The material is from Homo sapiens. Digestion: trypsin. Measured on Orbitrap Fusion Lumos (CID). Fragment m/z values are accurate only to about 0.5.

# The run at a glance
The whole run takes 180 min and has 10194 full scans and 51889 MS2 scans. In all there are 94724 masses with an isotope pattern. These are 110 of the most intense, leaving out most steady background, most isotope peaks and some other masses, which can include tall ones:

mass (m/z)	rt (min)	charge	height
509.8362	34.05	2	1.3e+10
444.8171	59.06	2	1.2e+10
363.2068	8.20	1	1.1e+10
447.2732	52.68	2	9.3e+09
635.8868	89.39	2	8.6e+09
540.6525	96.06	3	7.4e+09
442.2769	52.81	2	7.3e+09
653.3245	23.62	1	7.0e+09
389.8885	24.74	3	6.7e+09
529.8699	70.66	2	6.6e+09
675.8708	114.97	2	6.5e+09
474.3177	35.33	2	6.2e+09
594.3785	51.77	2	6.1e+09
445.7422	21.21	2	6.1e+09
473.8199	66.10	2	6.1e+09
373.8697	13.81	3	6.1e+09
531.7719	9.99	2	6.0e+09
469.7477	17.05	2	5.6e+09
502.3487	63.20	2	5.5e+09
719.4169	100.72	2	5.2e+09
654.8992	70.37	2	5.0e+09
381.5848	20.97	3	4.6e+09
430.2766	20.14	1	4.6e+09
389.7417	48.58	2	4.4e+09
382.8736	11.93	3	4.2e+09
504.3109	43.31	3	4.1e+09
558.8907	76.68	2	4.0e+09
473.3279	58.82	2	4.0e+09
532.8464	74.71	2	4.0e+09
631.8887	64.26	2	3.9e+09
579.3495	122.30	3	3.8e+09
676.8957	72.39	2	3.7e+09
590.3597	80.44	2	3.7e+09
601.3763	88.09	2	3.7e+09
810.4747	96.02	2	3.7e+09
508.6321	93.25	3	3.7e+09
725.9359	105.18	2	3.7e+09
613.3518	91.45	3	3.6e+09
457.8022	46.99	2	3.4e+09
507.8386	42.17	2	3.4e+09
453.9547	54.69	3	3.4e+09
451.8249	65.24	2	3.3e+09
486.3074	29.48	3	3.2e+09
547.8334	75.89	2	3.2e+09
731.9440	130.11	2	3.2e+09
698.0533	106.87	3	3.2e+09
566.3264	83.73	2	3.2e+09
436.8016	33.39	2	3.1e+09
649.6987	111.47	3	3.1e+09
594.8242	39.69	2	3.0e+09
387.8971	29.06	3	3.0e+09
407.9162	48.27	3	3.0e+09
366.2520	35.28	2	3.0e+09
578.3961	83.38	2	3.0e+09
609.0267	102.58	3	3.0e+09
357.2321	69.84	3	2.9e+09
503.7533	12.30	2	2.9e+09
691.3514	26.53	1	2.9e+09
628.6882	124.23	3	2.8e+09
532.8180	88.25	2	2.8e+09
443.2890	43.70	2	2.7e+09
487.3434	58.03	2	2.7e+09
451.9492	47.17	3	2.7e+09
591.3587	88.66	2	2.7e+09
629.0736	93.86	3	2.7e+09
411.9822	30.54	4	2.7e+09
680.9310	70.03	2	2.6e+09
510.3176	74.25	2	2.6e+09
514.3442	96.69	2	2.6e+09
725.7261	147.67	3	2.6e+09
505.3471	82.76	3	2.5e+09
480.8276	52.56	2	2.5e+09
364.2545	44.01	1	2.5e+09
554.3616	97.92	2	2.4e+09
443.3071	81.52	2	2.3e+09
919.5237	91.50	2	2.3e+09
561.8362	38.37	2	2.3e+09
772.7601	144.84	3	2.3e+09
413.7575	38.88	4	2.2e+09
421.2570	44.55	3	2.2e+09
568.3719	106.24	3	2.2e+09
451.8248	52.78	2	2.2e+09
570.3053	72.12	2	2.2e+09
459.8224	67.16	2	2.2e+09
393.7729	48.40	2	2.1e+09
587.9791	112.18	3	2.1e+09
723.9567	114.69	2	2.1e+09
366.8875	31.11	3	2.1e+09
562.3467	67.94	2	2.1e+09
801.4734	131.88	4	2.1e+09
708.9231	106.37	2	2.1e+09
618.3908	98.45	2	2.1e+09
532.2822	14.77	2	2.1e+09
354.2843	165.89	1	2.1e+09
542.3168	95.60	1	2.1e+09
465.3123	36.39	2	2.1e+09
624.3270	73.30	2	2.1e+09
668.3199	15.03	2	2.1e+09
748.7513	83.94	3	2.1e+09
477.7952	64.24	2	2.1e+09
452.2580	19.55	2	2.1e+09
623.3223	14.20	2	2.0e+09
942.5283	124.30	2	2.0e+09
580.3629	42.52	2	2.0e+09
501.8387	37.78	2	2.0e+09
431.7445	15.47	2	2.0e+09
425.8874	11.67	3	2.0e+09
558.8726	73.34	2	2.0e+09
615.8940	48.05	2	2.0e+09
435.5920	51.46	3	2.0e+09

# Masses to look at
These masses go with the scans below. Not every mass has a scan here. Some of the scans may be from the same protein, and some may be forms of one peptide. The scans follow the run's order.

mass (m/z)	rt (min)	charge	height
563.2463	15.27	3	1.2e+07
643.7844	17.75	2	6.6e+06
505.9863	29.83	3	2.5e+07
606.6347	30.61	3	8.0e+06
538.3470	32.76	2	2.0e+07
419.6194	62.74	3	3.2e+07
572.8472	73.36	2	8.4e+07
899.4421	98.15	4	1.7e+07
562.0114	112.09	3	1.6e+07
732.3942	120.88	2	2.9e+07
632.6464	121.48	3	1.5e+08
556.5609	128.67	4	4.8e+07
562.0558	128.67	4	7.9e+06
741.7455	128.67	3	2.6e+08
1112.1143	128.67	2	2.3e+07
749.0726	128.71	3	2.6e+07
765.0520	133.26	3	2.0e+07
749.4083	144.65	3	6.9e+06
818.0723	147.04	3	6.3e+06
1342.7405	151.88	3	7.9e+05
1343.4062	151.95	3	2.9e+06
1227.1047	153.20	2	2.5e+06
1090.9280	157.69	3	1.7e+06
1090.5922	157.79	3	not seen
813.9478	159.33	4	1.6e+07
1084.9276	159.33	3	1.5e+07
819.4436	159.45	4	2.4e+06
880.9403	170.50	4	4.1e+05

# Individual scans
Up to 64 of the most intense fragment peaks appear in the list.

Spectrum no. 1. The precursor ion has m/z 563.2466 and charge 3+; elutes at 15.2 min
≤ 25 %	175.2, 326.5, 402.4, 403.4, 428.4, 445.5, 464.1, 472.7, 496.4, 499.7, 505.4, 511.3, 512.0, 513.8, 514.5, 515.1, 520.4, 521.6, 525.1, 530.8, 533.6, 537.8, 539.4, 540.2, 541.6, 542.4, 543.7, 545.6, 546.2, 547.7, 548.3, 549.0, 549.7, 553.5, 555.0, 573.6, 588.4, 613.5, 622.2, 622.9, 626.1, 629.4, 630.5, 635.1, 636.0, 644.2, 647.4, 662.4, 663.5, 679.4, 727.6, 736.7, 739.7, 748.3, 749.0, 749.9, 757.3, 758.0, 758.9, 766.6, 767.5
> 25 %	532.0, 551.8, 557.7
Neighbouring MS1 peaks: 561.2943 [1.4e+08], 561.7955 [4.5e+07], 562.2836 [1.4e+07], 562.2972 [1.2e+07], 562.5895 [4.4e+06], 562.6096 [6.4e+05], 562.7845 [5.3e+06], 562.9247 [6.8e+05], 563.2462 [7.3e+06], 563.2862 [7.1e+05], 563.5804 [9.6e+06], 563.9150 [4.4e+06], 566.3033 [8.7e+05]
Candidates, best first:
* (tmt)-GDMEQNDSDNRR with a sodium ion in place of a proton (+21.982 Da) (unlocalised) [probable]
Peak annotations:
- 557.7: precursor-H2O³⁺
- 521.6: b7²⁺
- 757.3: b11²⁺
- 622.2: b9²⁺
- 505.4: a3 or y8-NH3²⁺
- 402.4: b2
- 662.4: b4
- 175.2: y1
- 445.5: y3
- 513.8: y8²⁺
- 542.4: y4-H2O
- 663.5: b4 iso1
- 403.4: b2 iso1

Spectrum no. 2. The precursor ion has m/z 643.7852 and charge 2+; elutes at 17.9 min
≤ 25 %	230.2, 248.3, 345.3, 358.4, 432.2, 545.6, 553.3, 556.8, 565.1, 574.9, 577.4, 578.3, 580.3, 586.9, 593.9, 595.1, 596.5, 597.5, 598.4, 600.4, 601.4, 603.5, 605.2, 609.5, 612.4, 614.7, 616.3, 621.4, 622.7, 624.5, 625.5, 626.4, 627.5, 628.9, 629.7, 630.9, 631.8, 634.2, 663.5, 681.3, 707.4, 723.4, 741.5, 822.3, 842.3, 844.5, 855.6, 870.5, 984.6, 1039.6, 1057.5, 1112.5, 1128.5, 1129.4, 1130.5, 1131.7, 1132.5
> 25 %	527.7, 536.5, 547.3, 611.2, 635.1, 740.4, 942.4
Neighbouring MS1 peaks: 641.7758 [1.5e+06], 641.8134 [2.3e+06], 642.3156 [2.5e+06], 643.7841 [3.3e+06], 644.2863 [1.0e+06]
Candidates, best first:
* (tmt)-DSDC(cam)YNQR [confident]
Peak annotations:
- 635.1: precursor-H2O²⁺
- 547.3: b3
- 740.4: y5
- 942.4: y7
- 870.5: b5
- 1112.5: b7
- 707.4: b4
- 345.3: b1
- 984.6: b6
- 741.5: y5 iso1
- 580.3: y4
- 723.4: y5-NH3
- 432.2: b2
- 855.6: y6

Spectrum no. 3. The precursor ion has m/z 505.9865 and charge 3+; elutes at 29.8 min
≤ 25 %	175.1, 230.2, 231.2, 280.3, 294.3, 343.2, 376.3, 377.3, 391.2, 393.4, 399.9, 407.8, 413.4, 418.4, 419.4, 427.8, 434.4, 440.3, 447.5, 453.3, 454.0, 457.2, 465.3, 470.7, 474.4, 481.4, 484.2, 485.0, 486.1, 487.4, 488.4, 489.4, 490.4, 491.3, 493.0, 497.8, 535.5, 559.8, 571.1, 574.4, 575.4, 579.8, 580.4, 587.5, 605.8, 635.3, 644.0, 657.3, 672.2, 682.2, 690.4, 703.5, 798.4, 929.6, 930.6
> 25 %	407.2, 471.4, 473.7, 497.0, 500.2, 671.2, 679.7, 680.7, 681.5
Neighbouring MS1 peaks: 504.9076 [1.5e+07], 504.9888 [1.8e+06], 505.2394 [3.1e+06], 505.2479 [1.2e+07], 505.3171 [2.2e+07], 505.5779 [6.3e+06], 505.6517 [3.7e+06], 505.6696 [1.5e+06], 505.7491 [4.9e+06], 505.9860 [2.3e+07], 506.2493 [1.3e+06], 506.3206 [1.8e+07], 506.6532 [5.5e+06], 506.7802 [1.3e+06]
Candidates, best first:
* (tmt)-K(tmt)PEQAQK(tmt) [confident]
Peak annotations:
- 500.2: precursor-H2O³⁺
- 407.2: b3²⁺
- 471.4: b4²⁺
- 376.3: y1
- 929.6: y6
- 571.1: b6²⁺
- 294.3: b1²⁺
- 587.5: b1
- 465.3: y6²⁺
- 575.4: y3
- 703.5: y4
- 487.4: y2-NH3
- 930.6: y6 iso1

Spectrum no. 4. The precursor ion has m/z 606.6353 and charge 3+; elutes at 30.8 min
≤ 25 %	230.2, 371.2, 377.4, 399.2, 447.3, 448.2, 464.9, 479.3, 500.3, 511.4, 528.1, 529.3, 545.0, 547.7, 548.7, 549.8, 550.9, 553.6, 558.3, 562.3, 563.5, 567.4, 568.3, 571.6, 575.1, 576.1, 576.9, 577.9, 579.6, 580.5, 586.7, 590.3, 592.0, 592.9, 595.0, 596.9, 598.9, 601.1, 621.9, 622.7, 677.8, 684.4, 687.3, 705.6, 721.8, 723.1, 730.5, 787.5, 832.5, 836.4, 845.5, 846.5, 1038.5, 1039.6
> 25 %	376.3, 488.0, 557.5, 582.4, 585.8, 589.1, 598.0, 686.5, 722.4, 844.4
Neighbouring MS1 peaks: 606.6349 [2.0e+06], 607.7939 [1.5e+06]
Candidates, best first:
* (tmt)-QNEENPGDEEAK(tmt) [confident]
Peak annotations:
- 686.5: b10²⁺
- 844.4: b5
- 557.5: b8²⁺
- 488.0: y7²⁺
- 376.3: y1
- 447.3: y2
- 721.8: b11²⁺
- 845.5: b5 iso1
- 621.9: b9²⁺
- 377.4: y1 iso1
- 730.5: b4
- 545.0: y8²⁺

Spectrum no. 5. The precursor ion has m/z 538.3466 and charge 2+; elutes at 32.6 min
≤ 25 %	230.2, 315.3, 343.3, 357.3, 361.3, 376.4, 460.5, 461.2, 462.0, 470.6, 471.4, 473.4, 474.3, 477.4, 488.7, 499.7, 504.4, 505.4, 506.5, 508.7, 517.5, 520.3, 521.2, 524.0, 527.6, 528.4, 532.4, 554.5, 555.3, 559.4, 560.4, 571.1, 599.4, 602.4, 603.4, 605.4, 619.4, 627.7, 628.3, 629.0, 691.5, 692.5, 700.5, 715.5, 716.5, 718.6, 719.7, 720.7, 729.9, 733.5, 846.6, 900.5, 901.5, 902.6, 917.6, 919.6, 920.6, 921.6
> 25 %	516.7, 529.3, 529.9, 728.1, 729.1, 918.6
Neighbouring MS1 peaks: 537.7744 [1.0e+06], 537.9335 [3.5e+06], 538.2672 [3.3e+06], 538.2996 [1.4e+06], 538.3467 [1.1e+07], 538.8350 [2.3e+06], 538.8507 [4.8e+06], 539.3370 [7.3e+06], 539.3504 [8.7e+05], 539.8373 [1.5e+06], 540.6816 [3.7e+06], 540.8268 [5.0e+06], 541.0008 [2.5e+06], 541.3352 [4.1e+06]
Candidates, best first: no confident match

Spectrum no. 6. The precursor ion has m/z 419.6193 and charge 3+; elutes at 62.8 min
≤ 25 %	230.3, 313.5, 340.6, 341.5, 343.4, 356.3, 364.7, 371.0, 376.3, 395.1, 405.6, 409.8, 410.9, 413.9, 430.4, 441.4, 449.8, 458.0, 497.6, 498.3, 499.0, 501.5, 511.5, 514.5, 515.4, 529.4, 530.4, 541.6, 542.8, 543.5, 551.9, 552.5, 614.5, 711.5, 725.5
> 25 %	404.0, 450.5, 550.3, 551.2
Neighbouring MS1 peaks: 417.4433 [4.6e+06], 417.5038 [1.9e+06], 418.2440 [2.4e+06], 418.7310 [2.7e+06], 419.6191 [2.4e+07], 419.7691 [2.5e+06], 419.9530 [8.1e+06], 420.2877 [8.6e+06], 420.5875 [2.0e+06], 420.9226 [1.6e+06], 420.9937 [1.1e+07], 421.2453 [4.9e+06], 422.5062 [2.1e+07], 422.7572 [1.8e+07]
Candidates, best first:
* (tmt)-LSVPVRK(tmt) [confident]
Peak annotations:
- 529.4: b3
- 376.3: y1
- 458.0: y6²⁺
- 430.4: b2
- 441.4: b6²⁺
- 511.5: b3-H2O
- 614.5: y3-NH3
- 530.4: b3 iso1
- 725.5: b5

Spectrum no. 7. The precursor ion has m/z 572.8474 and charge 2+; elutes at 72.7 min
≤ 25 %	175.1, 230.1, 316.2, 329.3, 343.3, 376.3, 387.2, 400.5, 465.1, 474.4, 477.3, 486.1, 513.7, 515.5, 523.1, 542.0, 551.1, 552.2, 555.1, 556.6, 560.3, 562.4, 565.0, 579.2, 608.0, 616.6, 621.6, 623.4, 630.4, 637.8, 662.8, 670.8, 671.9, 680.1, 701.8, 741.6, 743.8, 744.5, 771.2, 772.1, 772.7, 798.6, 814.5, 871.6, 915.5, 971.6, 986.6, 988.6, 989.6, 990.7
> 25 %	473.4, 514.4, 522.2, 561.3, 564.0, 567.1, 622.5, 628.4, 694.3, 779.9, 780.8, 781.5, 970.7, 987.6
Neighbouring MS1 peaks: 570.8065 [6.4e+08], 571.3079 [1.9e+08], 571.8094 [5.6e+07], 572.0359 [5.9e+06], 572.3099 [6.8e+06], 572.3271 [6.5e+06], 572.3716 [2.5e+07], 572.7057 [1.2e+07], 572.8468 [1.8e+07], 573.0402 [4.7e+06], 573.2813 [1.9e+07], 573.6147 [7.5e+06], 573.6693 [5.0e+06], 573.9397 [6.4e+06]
Candidates, best first:
* (tmt)-TALILGGDR [confident]
Peak annotations:
- 564.0: precursor-H2O²⁺
- 970.7: b8
- 628.4: b4
- 741.6: b5
- 175.1: y1
- 630.4: y6
- 814.5: y8
- 387.2: y4-NH3
- 798.6: b6
- 329.3: y3-H2O
- 971.6: b8 iso1

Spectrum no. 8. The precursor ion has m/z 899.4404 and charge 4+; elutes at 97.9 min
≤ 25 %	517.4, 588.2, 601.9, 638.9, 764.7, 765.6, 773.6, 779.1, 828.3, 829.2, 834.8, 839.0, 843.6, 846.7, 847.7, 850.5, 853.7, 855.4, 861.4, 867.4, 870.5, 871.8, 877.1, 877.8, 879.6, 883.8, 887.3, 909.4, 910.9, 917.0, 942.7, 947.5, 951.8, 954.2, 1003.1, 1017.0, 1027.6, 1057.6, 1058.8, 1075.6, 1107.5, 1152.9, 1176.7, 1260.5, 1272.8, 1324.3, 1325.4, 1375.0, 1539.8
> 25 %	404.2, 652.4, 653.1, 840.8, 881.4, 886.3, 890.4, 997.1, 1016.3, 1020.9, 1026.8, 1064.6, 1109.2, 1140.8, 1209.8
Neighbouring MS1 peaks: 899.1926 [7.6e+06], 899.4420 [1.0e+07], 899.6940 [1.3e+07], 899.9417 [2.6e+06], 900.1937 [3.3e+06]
Candidates, best first:
* (tmt)-EIEESK(tmt)EPGVEDTEWSNTQTEEAIQTR selected as M+1 [possible]
* (tmt)-EIEESK(tmt)EPGVEDTEWSN(deam)TQTEEAIQTR [unlikely]
Either deamidation, or the instrument picked a heavier isotope.
Peak annotations (best match):
- 1016.3: b14²⁺
- 1109.2: b15²⁺
- 404.2: y3
- 652.4: b7²⁺
- 1209.8: b17²⁺
- 1152.9: b16²⁺
- 1324.3: b19²⁺
- 517.4: y4
- 588.2: y5
- 1075.6: y9
- 828.3: y7-H2O
- 779.1: b10²⁺
- 843.6: b11²⁺
- 947.5: y8
- 1260.5: b18²⁺
- 951.8: b13²⁺
- 942.7: b13-H2O²⁺
- 829.2: y7-H2O iso1
- 1176.7: y10
- 1375.0: b20²⁺
- 846.7: y7 or y14²⁺

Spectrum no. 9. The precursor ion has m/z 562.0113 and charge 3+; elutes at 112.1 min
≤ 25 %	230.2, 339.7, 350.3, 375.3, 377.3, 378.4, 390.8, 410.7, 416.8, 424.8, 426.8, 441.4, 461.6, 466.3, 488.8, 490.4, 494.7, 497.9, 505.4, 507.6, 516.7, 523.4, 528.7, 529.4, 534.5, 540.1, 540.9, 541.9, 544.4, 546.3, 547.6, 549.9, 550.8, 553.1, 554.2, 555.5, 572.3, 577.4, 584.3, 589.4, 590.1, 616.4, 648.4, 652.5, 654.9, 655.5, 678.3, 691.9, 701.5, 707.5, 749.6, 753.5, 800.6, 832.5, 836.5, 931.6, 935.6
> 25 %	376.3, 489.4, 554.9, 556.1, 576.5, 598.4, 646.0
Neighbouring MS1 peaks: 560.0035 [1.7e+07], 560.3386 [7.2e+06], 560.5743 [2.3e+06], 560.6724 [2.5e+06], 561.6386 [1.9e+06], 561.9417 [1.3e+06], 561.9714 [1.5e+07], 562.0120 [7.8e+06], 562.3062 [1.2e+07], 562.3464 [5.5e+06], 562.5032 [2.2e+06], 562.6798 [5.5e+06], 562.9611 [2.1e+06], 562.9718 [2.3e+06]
Candidates, best first:
* (tmt)-LVHVAVEMSLK(tmt) [confident]
Peak annotations:
- 489.4: y2
- 646.0: b10-H2O²⁺
- 376.3: y1
- 556.1: precursor-H2O³⁺
- 598.4: b9²⁺
- 576.5: y3
- 554.9: b8²⁺
- 589.4: b9-H2O²⁺
- 375.3: b5²⁺
- 424.8: b6²⁺
- 654.9: b10²⁺
- 707.5: y4
- 836.5: y5
- 339.7: b4²⁺
- 490.4: y2 iso1
- 749.6: b5
- 577.4: y3 iso1
- 935.6: y6

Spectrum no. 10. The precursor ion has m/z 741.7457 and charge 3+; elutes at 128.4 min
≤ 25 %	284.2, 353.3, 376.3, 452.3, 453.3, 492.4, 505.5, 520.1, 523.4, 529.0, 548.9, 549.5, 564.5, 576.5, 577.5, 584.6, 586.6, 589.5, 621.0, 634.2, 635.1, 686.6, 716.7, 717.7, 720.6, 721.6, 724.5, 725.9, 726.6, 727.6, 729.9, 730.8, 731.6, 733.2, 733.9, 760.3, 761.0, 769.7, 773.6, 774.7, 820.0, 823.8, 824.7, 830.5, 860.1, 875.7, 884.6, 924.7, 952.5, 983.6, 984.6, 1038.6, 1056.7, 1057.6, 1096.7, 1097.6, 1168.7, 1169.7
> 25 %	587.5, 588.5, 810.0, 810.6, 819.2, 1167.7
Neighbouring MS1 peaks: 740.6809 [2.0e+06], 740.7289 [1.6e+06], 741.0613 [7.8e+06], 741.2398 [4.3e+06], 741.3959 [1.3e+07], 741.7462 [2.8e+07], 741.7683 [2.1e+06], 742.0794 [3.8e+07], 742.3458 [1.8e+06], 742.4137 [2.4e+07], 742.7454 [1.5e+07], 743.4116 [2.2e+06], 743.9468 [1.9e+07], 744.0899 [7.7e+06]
Candidates, best first:
* (tmt)-FMQTFVLAPEGSVPNK(tmt) [confident]
Peak annotations:
- 587.5: y3
- 810.0: b13-H2O²⁺
- 1167.7: b8
- 819.2: b13²⁺
- 588.5: y3 iso1
- 1168.7: b8 iso1
- 529.0: y8²⁺
- 584.6: b8²⁺
- 1056.7: y8
- 621.0: y10²⁺
- 1096.7: b7
- 1057.6: y8 iso1
- 983.6: b6
- 1097.6: b7 iso1
- 376.3: y1
- 686.6: y4
- 564.5: y9²⁺
- 830.5: y6
- 773.6: y5
- 984.6: b6 iso1
- 884.6: b5

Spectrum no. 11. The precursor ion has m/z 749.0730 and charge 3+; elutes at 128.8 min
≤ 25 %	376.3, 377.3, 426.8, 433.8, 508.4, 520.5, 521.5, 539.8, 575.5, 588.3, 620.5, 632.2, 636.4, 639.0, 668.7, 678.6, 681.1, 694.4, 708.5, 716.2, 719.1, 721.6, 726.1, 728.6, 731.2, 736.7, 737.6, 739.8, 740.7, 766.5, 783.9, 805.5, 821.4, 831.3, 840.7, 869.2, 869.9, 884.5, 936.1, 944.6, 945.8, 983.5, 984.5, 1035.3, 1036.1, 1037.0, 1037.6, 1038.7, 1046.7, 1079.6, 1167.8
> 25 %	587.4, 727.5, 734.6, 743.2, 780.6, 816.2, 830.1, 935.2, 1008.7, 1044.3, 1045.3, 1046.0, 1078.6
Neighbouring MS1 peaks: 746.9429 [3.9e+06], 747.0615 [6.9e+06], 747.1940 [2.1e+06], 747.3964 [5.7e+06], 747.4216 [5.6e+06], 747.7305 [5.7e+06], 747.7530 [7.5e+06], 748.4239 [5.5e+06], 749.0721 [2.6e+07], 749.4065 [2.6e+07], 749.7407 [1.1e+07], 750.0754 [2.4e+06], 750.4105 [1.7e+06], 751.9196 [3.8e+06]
Against scan 10, the neutral mass is about 21.98 Da heavier. Recurring here: scan 10's b5, b6, b8, y1 and y3. Moved by the same mass, divided by the ion's charge: scan 10's b13²⁺ to 830.1, y8 to 1078.6, y8²⁺ to 539.8, y10²⁺ to 632.2.
Candidates, best first:
* (tmt)-FMQTFVLAPEGSVPNK(tmt), carrying a sodium ion in place of a proton (+21.982 Da) at an undetermined site [probable]
Peak annotations:
- 587.4: y3
- 935.2: y15²⁺
- 830.1: b13²⁺
- 780.6: b12²⁺
- 1078.6: y8
- 743.2: precursor-H2O³⁺
- 575.5: y9²⁺ or b8-H2O²⁺
- 539.8: y8²⁺
- 708.5: b10²⁺
- 805.5: y13²⁺
- 376.3: y1
- 1079.6: y8 iso1
- 983.5: b6
- 632.2: y10²⁺
- 588.3: y3 iso1
- 884.5: b5
- 508.4: b2
- 636.4: b3
- 1167.8: b8
- 984.5: b6 iso1

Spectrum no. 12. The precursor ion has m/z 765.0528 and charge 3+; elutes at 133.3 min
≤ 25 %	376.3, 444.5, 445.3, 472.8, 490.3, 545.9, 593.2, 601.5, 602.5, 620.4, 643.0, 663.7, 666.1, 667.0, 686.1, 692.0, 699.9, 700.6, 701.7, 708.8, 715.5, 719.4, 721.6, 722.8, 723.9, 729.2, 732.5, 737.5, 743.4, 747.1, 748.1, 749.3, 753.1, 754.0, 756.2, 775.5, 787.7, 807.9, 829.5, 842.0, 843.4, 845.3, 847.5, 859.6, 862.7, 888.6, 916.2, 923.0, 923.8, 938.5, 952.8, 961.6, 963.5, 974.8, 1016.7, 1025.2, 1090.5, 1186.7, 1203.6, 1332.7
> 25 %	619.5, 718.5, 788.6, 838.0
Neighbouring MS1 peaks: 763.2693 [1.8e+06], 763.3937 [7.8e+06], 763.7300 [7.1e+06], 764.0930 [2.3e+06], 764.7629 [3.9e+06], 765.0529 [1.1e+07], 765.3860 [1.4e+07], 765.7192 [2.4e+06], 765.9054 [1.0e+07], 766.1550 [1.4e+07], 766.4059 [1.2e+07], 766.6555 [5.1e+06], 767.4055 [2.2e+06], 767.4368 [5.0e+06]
Candidates, best first:
* (tmt)-DVDSEISDLENEVENK(tmt) [confident]
Peak annotations:
- 788.6: b12²⁺
- 838.0: b13²⁺
- 619.5: y3
- 718.5: y4
- 829.5: y5-H2O
- 602.5: y8²⁺ or b9²⁺
- 888.6: b6
- 1332.7: b10
- 490.3: y2
- 376.3: y1
- 593.2: b9-H2O²⁺ or y8-H2O²⁺
- 667.0: b10²⁺
- 601.5: y3-H2O
- 1090.5: y7 or b8
- 719.4: y4 iso1
- 961.6: y6
- 775.5: b5
- 723.9: b11²⁺
- 620.4: y3 iso1
- 847.5: y5

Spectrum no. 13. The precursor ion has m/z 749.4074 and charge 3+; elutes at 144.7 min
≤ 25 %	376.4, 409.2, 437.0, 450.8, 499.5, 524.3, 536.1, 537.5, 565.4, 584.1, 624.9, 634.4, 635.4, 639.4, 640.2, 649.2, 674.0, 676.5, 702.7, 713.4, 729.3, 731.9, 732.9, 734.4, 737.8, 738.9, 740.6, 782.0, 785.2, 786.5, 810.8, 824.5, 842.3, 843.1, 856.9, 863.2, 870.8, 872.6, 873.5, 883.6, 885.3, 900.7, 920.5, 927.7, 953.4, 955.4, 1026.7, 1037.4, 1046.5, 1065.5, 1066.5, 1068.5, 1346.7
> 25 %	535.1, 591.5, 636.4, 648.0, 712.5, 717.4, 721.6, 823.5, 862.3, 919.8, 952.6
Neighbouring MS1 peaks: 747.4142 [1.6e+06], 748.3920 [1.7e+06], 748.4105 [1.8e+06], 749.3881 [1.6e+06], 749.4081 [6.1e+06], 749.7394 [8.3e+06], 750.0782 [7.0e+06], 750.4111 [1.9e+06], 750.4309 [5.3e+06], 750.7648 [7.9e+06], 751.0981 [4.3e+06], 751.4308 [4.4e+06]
Candidates, best first:
* (tmt)-RFGPNVPALLEAIDDAYR [confident]
Peak annotations:
- 712.5: b11²⁺
- 648.0: b10²⁺
- 919.8: b15²⁺
- 591.5: b9²⁺
- 535.1: b8²⁺
- 862.3: b14²⁺
- 823.5: y7
- 952.6: y8
- 900.7: b6
- 409.2: y3
- 824.5: y7 iso1
- 524.3: y4
- 953.4: y8 iso1
- 1065.5: y9
- 955.4: b16²⁺
- 883.6: b6-NH3
- 639.4: y5
- 734.4: y6-H2O
- 674.0: y12²⁺
- 1066.5: y9 iso1
- 1068.5: b8
- 499.5: b7²⁺
- 450.8: b6²⁺
- 1346.7: y12

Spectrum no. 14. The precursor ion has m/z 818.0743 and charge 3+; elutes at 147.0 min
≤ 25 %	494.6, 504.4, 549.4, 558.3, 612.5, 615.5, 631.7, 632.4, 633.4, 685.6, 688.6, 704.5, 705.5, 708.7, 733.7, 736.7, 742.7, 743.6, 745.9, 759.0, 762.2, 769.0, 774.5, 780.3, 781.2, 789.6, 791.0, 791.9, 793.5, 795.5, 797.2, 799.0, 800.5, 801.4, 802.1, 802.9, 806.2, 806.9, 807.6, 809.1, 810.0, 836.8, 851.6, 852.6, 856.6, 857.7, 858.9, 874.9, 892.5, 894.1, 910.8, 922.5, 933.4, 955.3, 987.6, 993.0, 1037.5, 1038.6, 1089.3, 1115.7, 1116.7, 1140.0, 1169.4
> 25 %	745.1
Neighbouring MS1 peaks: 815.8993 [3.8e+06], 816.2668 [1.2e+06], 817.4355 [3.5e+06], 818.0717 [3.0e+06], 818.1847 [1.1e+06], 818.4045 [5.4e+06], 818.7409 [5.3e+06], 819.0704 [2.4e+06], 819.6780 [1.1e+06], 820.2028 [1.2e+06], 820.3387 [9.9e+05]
Candidates, best first:
* (tmt)-LASEILMQNWDAAM(ox)EDLTR [confident]
Peak annotations:
- 708.7: b10²⁺
- 856.6: b6
- 987.6: b7
- 1037.5: y9
- 780.3: y6
- 1115.7: b8
- 857.7: b6 iso1
- 922.5: y8
- 1116.7: b8 iso1

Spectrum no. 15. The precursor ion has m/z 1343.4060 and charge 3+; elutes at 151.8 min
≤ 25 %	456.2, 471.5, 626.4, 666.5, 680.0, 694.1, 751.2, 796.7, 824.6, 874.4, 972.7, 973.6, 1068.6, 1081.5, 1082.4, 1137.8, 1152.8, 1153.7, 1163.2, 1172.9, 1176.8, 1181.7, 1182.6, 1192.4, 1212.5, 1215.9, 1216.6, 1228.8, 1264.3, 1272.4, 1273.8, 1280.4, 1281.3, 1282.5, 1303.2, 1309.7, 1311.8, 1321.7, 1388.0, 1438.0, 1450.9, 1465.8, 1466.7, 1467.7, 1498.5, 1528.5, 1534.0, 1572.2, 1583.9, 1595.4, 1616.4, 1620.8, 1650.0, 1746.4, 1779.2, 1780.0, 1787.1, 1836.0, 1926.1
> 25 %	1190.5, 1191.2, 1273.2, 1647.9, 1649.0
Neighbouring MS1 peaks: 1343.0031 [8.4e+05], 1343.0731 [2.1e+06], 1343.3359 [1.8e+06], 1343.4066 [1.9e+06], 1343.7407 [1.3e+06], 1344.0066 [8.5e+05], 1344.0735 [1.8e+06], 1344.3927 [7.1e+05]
Candidates, best first:
* (tmt)-LQPPPPLPFGLGGFPPPPGVSPAEAAGVGEGLGLGLPSPR selected as M+2 [probable]
Peak annotations:
- 1190.5: y26²⁺
- 1647.9: b14
- 1216.6: b9
- 972.7: b7
- 1152.8: y12
- 973.6: b7 iso1
- 471.5: b2
- 1438.0: b28²⁺
- 456.2: y4
- 1273.8: b10
- 1153.7: y12 iso1
- 1450.9: y16

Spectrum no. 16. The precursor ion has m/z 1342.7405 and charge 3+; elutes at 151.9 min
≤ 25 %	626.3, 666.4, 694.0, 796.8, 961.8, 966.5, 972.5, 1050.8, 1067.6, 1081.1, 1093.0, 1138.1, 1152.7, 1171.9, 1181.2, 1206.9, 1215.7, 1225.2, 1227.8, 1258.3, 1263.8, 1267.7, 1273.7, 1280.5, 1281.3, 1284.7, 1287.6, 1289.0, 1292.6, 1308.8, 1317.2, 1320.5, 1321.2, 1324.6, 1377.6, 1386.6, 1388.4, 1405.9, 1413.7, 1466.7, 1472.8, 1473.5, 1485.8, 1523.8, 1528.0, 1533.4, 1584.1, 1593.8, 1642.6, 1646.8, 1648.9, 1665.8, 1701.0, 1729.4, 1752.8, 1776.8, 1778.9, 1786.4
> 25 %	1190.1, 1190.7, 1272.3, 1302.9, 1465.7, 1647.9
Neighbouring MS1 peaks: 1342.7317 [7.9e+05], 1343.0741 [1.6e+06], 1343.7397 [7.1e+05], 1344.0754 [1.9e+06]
Candidates, best first:
* (tmt)-LQPPPPLPFGLGGFPPPPGVSPAEAAGVGEGLGLGLPSPR [probable]
Peak annotations:
- 1190.1: y26²⁺
- 1647.9: b14
- 1648.9: b14 iso1
- 1152.7: y12
- 972.5: b7
- 1263.8: y27²⁺
- 1181.2: y26-H2O²⁺
- 1528.0: y33²⁺
- 1778.9: y38²⁺
- 1308.8: y14
- 1701.0: b34²⁺
- 1388.4: b27²⁺
- 1405.9: y31²⁺
- 966.5: y10
- 1093.0: y24²⁺
- 1273.7: b10

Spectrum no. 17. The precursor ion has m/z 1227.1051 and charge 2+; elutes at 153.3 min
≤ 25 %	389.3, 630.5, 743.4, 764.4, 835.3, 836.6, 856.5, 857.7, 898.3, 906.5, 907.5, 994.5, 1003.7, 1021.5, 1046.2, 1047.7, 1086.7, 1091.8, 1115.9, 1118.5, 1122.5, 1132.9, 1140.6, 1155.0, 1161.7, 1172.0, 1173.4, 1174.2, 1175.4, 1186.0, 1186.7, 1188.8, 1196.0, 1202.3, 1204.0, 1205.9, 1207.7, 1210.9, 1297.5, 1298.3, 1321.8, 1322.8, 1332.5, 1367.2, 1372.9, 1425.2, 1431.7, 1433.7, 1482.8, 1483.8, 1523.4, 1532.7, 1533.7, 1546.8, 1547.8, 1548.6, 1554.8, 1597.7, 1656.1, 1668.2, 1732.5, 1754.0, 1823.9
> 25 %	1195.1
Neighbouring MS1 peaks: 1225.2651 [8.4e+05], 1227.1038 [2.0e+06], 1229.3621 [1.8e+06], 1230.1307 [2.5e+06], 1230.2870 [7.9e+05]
Candidates, best first:
* (tmt)-LASEILM(ox)QNWDAAMEDLTR selected as M+1 [probable]
Peak annotations:
- 906.5: y8
- 1546.8: b11
- 856.5: b6
- 835.3: y7
- 907.5: y8 iso1
- 1207.7: y10
- 1547.8: b11 iso1
- 1321.8: y11
- 389.3: y3
- 630.5: b4
- 1021.5: y9
- 1003.7: b7
- 857.7: b6 iso1
- 1322.8: y11 iso1
- 764.4: y6
- 743.4: b5

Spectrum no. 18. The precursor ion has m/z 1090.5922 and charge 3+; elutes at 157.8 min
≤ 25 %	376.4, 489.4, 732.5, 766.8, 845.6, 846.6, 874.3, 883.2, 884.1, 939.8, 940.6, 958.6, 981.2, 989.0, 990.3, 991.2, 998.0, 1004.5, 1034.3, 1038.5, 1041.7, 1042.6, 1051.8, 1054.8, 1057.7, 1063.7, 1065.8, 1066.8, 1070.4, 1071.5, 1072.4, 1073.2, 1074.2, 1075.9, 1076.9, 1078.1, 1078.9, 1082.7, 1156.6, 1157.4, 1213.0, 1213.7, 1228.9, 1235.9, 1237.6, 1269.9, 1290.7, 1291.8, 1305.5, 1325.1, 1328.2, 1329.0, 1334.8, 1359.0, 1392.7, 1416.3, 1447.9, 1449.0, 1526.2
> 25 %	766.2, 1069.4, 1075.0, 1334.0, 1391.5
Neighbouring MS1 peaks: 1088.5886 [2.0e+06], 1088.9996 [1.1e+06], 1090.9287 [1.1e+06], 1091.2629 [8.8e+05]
Candidates, best first:
* (tmt)-RGPTGVIATTMTDSFLTGQ(deam)M(ox)LLQDLK(tmt) [likely]
* (tmt)-RGPTGVIATTMTDSFLTGQM(ox)LLQDLK(tmt) selected as M+1 [unlikely]
Either deamidation, or the instrument picked a heavier isotope.
Peak annotations (best match):
- 1075.0: b19-NH3²⁺
- 766.2: b13²⁺
- 1334.0: b23²⁺
- 1391.5: b24²⁺
- 939.8: b16²⁺
- 1447.9: b25²⁺
- 1269.9: b22²⁺
- 990.3: b17²⁺
- 489.4: y2
- 883.2: b15²⁺
- 732.5: y4
- 1156.6: b20²⁺
- 874.3: b15-H2O²⁺
- 1074.2: b19-H2O²⁺
- 958.6: y6
- 1237.6: y20²⁺
- 1065.8: b9-NH3
- 981.2: b17-H2O²⁺
- 845.6: y5
- 376.4: y1
- 1054.8: a9
- 1082.7: b9

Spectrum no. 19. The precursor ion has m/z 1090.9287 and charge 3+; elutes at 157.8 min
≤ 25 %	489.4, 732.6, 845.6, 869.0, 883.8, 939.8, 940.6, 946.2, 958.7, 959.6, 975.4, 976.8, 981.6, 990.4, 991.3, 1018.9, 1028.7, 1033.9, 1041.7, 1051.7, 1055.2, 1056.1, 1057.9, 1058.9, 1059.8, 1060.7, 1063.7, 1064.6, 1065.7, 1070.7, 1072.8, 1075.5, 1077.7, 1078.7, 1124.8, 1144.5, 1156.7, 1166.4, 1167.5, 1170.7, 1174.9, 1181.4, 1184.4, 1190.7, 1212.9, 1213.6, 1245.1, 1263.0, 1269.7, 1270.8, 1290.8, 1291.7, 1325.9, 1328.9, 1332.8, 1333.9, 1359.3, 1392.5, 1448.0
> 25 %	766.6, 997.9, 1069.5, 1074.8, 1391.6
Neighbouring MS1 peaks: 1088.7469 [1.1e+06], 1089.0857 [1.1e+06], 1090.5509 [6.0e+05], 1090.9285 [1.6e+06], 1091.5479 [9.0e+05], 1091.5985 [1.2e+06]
Candidates, best first:
* (tmt)-RGPTGVIATTMTDSFLTGQM(ox)LLQDLK(tmt) selected as M+2 [likely]
* (tmt)-RGPTGVIATTMTDSFLTGQ(deam)M(ox)LLQDLK(tmt) selected as M+1 [unlikely]
Either deamidation, or the instrument picked a heavier isotope.
Peak annotations (best match):
- 1391.6: y10
- 990.4: b17²⁺
- 845.6: y5
- 1212.9: b21²⁺
- 1392.5: y10 iso1
- 939.8: b16²⁺
- 1144.5: y18²⁺
- 981.6: b8
- 489.4: y2
- 732.6: y4
- 1018.9: b18²⁺
- 958.7: y6
- 1290.8: y9

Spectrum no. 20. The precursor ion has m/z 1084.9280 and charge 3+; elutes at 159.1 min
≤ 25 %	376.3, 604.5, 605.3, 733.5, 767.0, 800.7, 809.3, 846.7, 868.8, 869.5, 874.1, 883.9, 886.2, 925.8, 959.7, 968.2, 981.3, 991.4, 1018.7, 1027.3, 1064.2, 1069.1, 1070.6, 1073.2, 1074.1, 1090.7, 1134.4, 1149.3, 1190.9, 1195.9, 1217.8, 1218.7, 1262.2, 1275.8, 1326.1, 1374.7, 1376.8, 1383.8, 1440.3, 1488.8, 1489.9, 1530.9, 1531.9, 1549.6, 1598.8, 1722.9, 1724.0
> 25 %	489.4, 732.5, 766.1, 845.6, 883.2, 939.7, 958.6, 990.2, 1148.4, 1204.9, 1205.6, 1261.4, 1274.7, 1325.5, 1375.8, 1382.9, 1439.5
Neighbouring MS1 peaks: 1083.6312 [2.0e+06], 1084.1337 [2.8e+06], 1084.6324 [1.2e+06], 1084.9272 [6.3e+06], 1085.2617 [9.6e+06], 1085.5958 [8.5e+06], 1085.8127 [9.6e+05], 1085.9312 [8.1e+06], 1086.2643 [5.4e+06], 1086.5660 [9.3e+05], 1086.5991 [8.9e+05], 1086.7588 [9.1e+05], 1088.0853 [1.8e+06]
Candidates, best first:
* (tmt)-RGPTGVIATTMTDSFLTGQMLLQDLK(tmt) [confident]
Peak annotations:
- 1261.4: b22²⁺
- 1204.9: b21²⁺
- 1148.4: b20²⁺
- 766.1: b13²⁺
- 1382.9: b24²⁺
- 939.7: b16²⁺
- 1325.5: b23²⁺
- 845.6: y5
- 1439.5: b25²⁺
- 990.2: b17²⁺
- 732.5: y4
- 1274.7: y9
- 883.2: b15²⁺
- 489.4: y2
- 1375.8: y10
- 958.6: y6
- 981.3: b17-H2O²⁺
- 1376.8: y10 iso1
- 604.5: y3
- 1018.7: b18²⁺
- 874.1: b15-H2O²⁺
- 1275.8: y9 iso1
- 1722.9: y13
- 376.3: y1
- 959.7: y6 iso1
- 1530.9: b13
- 1488.8: y11
- 1724.0: y13 iso1
- 846.7: y5 iso1
- 733.5: y4 iso1
- 1489.9: y11 iso1
- 809.3: b14²⁺
- 1217.8: y8
- 1531.9: b13 iso1
- 1195.9: b21-H2O²⁺
- 1218.7: y8 iso1
- 605.3: y3 iso1

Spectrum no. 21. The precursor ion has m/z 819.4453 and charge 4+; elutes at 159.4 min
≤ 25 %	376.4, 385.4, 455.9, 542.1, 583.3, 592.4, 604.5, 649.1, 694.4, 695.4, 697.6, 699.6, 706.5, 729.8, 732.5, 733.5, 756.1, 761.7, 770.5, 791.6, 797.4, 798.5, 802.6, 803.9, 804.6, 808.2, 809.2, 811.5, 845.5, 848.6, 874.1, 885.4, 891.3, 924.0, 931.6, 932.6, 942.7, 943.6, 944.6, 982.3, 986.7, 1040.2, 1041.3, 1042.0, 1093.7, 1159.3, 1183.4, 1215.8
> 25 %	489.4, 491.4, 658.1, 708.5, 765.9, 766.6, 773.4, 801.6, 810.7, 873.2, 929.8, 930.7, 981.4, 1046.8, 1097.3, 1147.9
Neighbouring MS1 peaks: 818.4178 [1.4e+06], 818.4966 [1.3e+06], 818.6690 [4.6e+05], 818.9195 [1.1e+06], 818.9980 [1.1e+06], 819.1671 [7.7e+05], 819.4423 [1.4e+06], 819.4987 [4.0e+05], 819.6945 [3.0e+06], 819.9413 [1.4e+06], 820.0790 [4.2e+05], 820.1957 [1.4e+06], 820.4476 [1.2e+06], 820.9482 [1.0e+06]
Candidates, best first: not identified

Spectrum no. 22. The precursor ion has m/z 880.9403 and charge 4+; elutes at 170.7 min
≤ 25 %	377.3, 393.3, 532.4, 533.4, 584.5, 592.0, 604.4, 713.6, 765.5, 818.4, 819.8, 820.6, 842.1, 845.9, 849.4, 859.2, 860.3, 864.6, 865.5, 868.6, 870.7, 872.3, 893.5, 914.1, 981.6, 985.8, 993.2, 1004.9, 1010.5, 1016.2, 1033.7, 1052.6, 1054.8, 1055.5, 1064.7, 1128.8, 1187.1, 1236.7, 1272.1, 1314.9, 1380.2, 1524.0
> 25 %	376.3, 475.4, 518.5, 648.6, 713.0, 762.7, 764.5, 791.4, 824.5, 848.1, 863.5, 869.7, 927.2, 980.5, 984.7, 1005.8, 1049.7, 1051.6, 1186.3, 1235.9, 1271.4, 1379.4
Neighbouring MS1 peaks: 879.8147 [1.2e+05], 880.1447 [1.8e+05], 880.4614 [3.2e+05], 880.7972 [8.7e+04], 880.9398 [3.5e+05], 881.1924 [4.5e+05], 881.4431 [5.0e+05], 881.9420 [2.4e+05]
Candidates, best first: no peptide assigned

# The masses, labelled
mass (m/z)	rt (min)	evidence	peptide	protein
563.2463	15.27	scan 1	(tmt)-GDMEQNDSDNRR, carrying a sodium ion in place of a proton (+21.982 Da) at an undetermined site	G3BP2
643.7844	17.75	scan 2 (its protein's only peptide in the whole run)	(tmt)-DSDC(cam)YNQR	SNRNP48 (rests on one peptide)
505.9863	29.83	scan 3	(tmt)-K(tmt)PEQAQK(tmt)	RBM19
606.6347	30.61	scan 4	(tmt)-QNEENPGDEEAK(tmt)	ATRX
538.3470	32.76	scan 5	unknown	-
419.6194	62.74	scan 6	(tmt)-LSVPVRK(tmt)	ATRX
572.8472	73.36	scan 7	(tmt)-TALILGGDR	DDX54
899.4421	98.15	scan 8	(tmt)-EIEESK(tmt)EPGVEDTEWSNTQTEEAIQTR selected as M+1 (uncertain)	VRK1, if the peptide is right
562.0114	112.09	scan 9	(tmt)-LVHVAVEMSLK(tmt)	DDX54
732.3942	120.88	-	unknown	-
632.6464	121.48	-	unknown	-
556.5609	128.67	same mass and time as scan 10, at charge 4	(tmt)-FMQTFVLAPEGSVPNK(tmt)	G3BP2
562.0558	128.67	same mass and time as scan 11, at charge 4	(tmt)-FMQTFVLAPEGSVPNK(tmt) with a sodium ion in place of a proton (+21.982 Da) (unlocalised)	G3BP2
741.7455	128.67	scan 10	(tmt)-FMQTFVLAPEGSVPNK(tmt)	G3BP2
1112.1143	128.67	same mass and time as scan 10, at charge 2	(tmt)-FMQTFVLAPEGSVPNK(tmt)	G3BP2
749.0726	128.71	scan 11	(tmt)-FMQTFVLAPEGSVPNK(tmt), carrying a sodium ion in place of a proton (+21.982 Da) at an undetermined site	G3BP2
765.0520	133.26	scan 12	(tmt)-DVDSEISDLENEVENK(tmt)	SMC6
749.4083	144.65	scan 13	(tmt)-RFGPNVPALLEAIDDAYR	SMC6
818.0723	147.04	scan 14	(tmt)-LASEILMQNWDAAM(ox)EDLTR	EIF3E
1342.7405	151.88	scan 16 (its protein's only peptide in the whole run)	(tmt)-LQPPPPLPFGLGGFPPPPGVSPAEAAGVGEGLGLGLPSPR	PRCC (rests on one peptide)
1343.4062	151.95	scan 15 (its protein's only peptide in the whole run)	(tmt)-LQPPPPLPFGLGGFPPPPGVSPAEAAGVGEGLGLGLPSPR selected as M+2	PRCC (rests on one peptide)
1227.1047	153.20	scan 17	(tmt)-LASEILM(ox)QNWDAAMEDLTR selected as M+1	EIF3E
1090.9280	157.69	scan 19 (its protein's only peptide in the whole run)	(tmt)-RGPTGVIATTMTDSFLTGQM(ox)LLQDLK(tmt) selected as M+2 (uncertain)	FDXR (rests on one peptide)
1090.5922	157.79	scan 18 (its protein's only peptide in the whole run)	(tmt)-RGPTGVIATTMTDSFLTGQ(deam)M(ox)LLQDLK(tmt) (uncertain)	FDXR (rests on one peptide)
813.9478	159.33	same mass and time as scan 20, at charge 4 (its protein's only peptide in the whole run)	(tmt)-RGPTGVIATTMTDSFLTGQMLLQDLK(tmt)	FDXR (rests on one peptide)
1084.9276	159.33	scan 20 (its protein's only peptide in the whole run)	(tmt)-RGPTGVIATTMTDSFLTGQMLLQDLK(tmt)	FDXR (rests on one peptide)
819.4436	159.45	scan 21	unknown	-
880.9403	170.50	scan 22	unknown	-

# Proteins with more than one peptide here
- Scans 1, 10 and 11: 2 peptides of Ras GTPase-activating protein-binding protein 2 (G3BP2, Q9UN86). These scans cover residues 108-123 and 312-323 of its 482 residues.
- Scans 4 and 6: 2 peptides of Transcriptional regulator ATRX (ATRX, P46100). These scans cover residues 691-697 and 1306-1317 of its 2492 residues.
- Scans 7 and 9: 2 peptides of ATP-dependent RNA helicase DDX54 (DDX54, Q8TDD1). These scans cover residues 197-205 and 227-237 of its 881 residues.
- Scans 12 and 13: 2 peptides of Structural maintenance of chromosomes protein 6 (SMC6, Q96SB8). These scans cover residues 479-496 and 663-678 of its 1091 residues.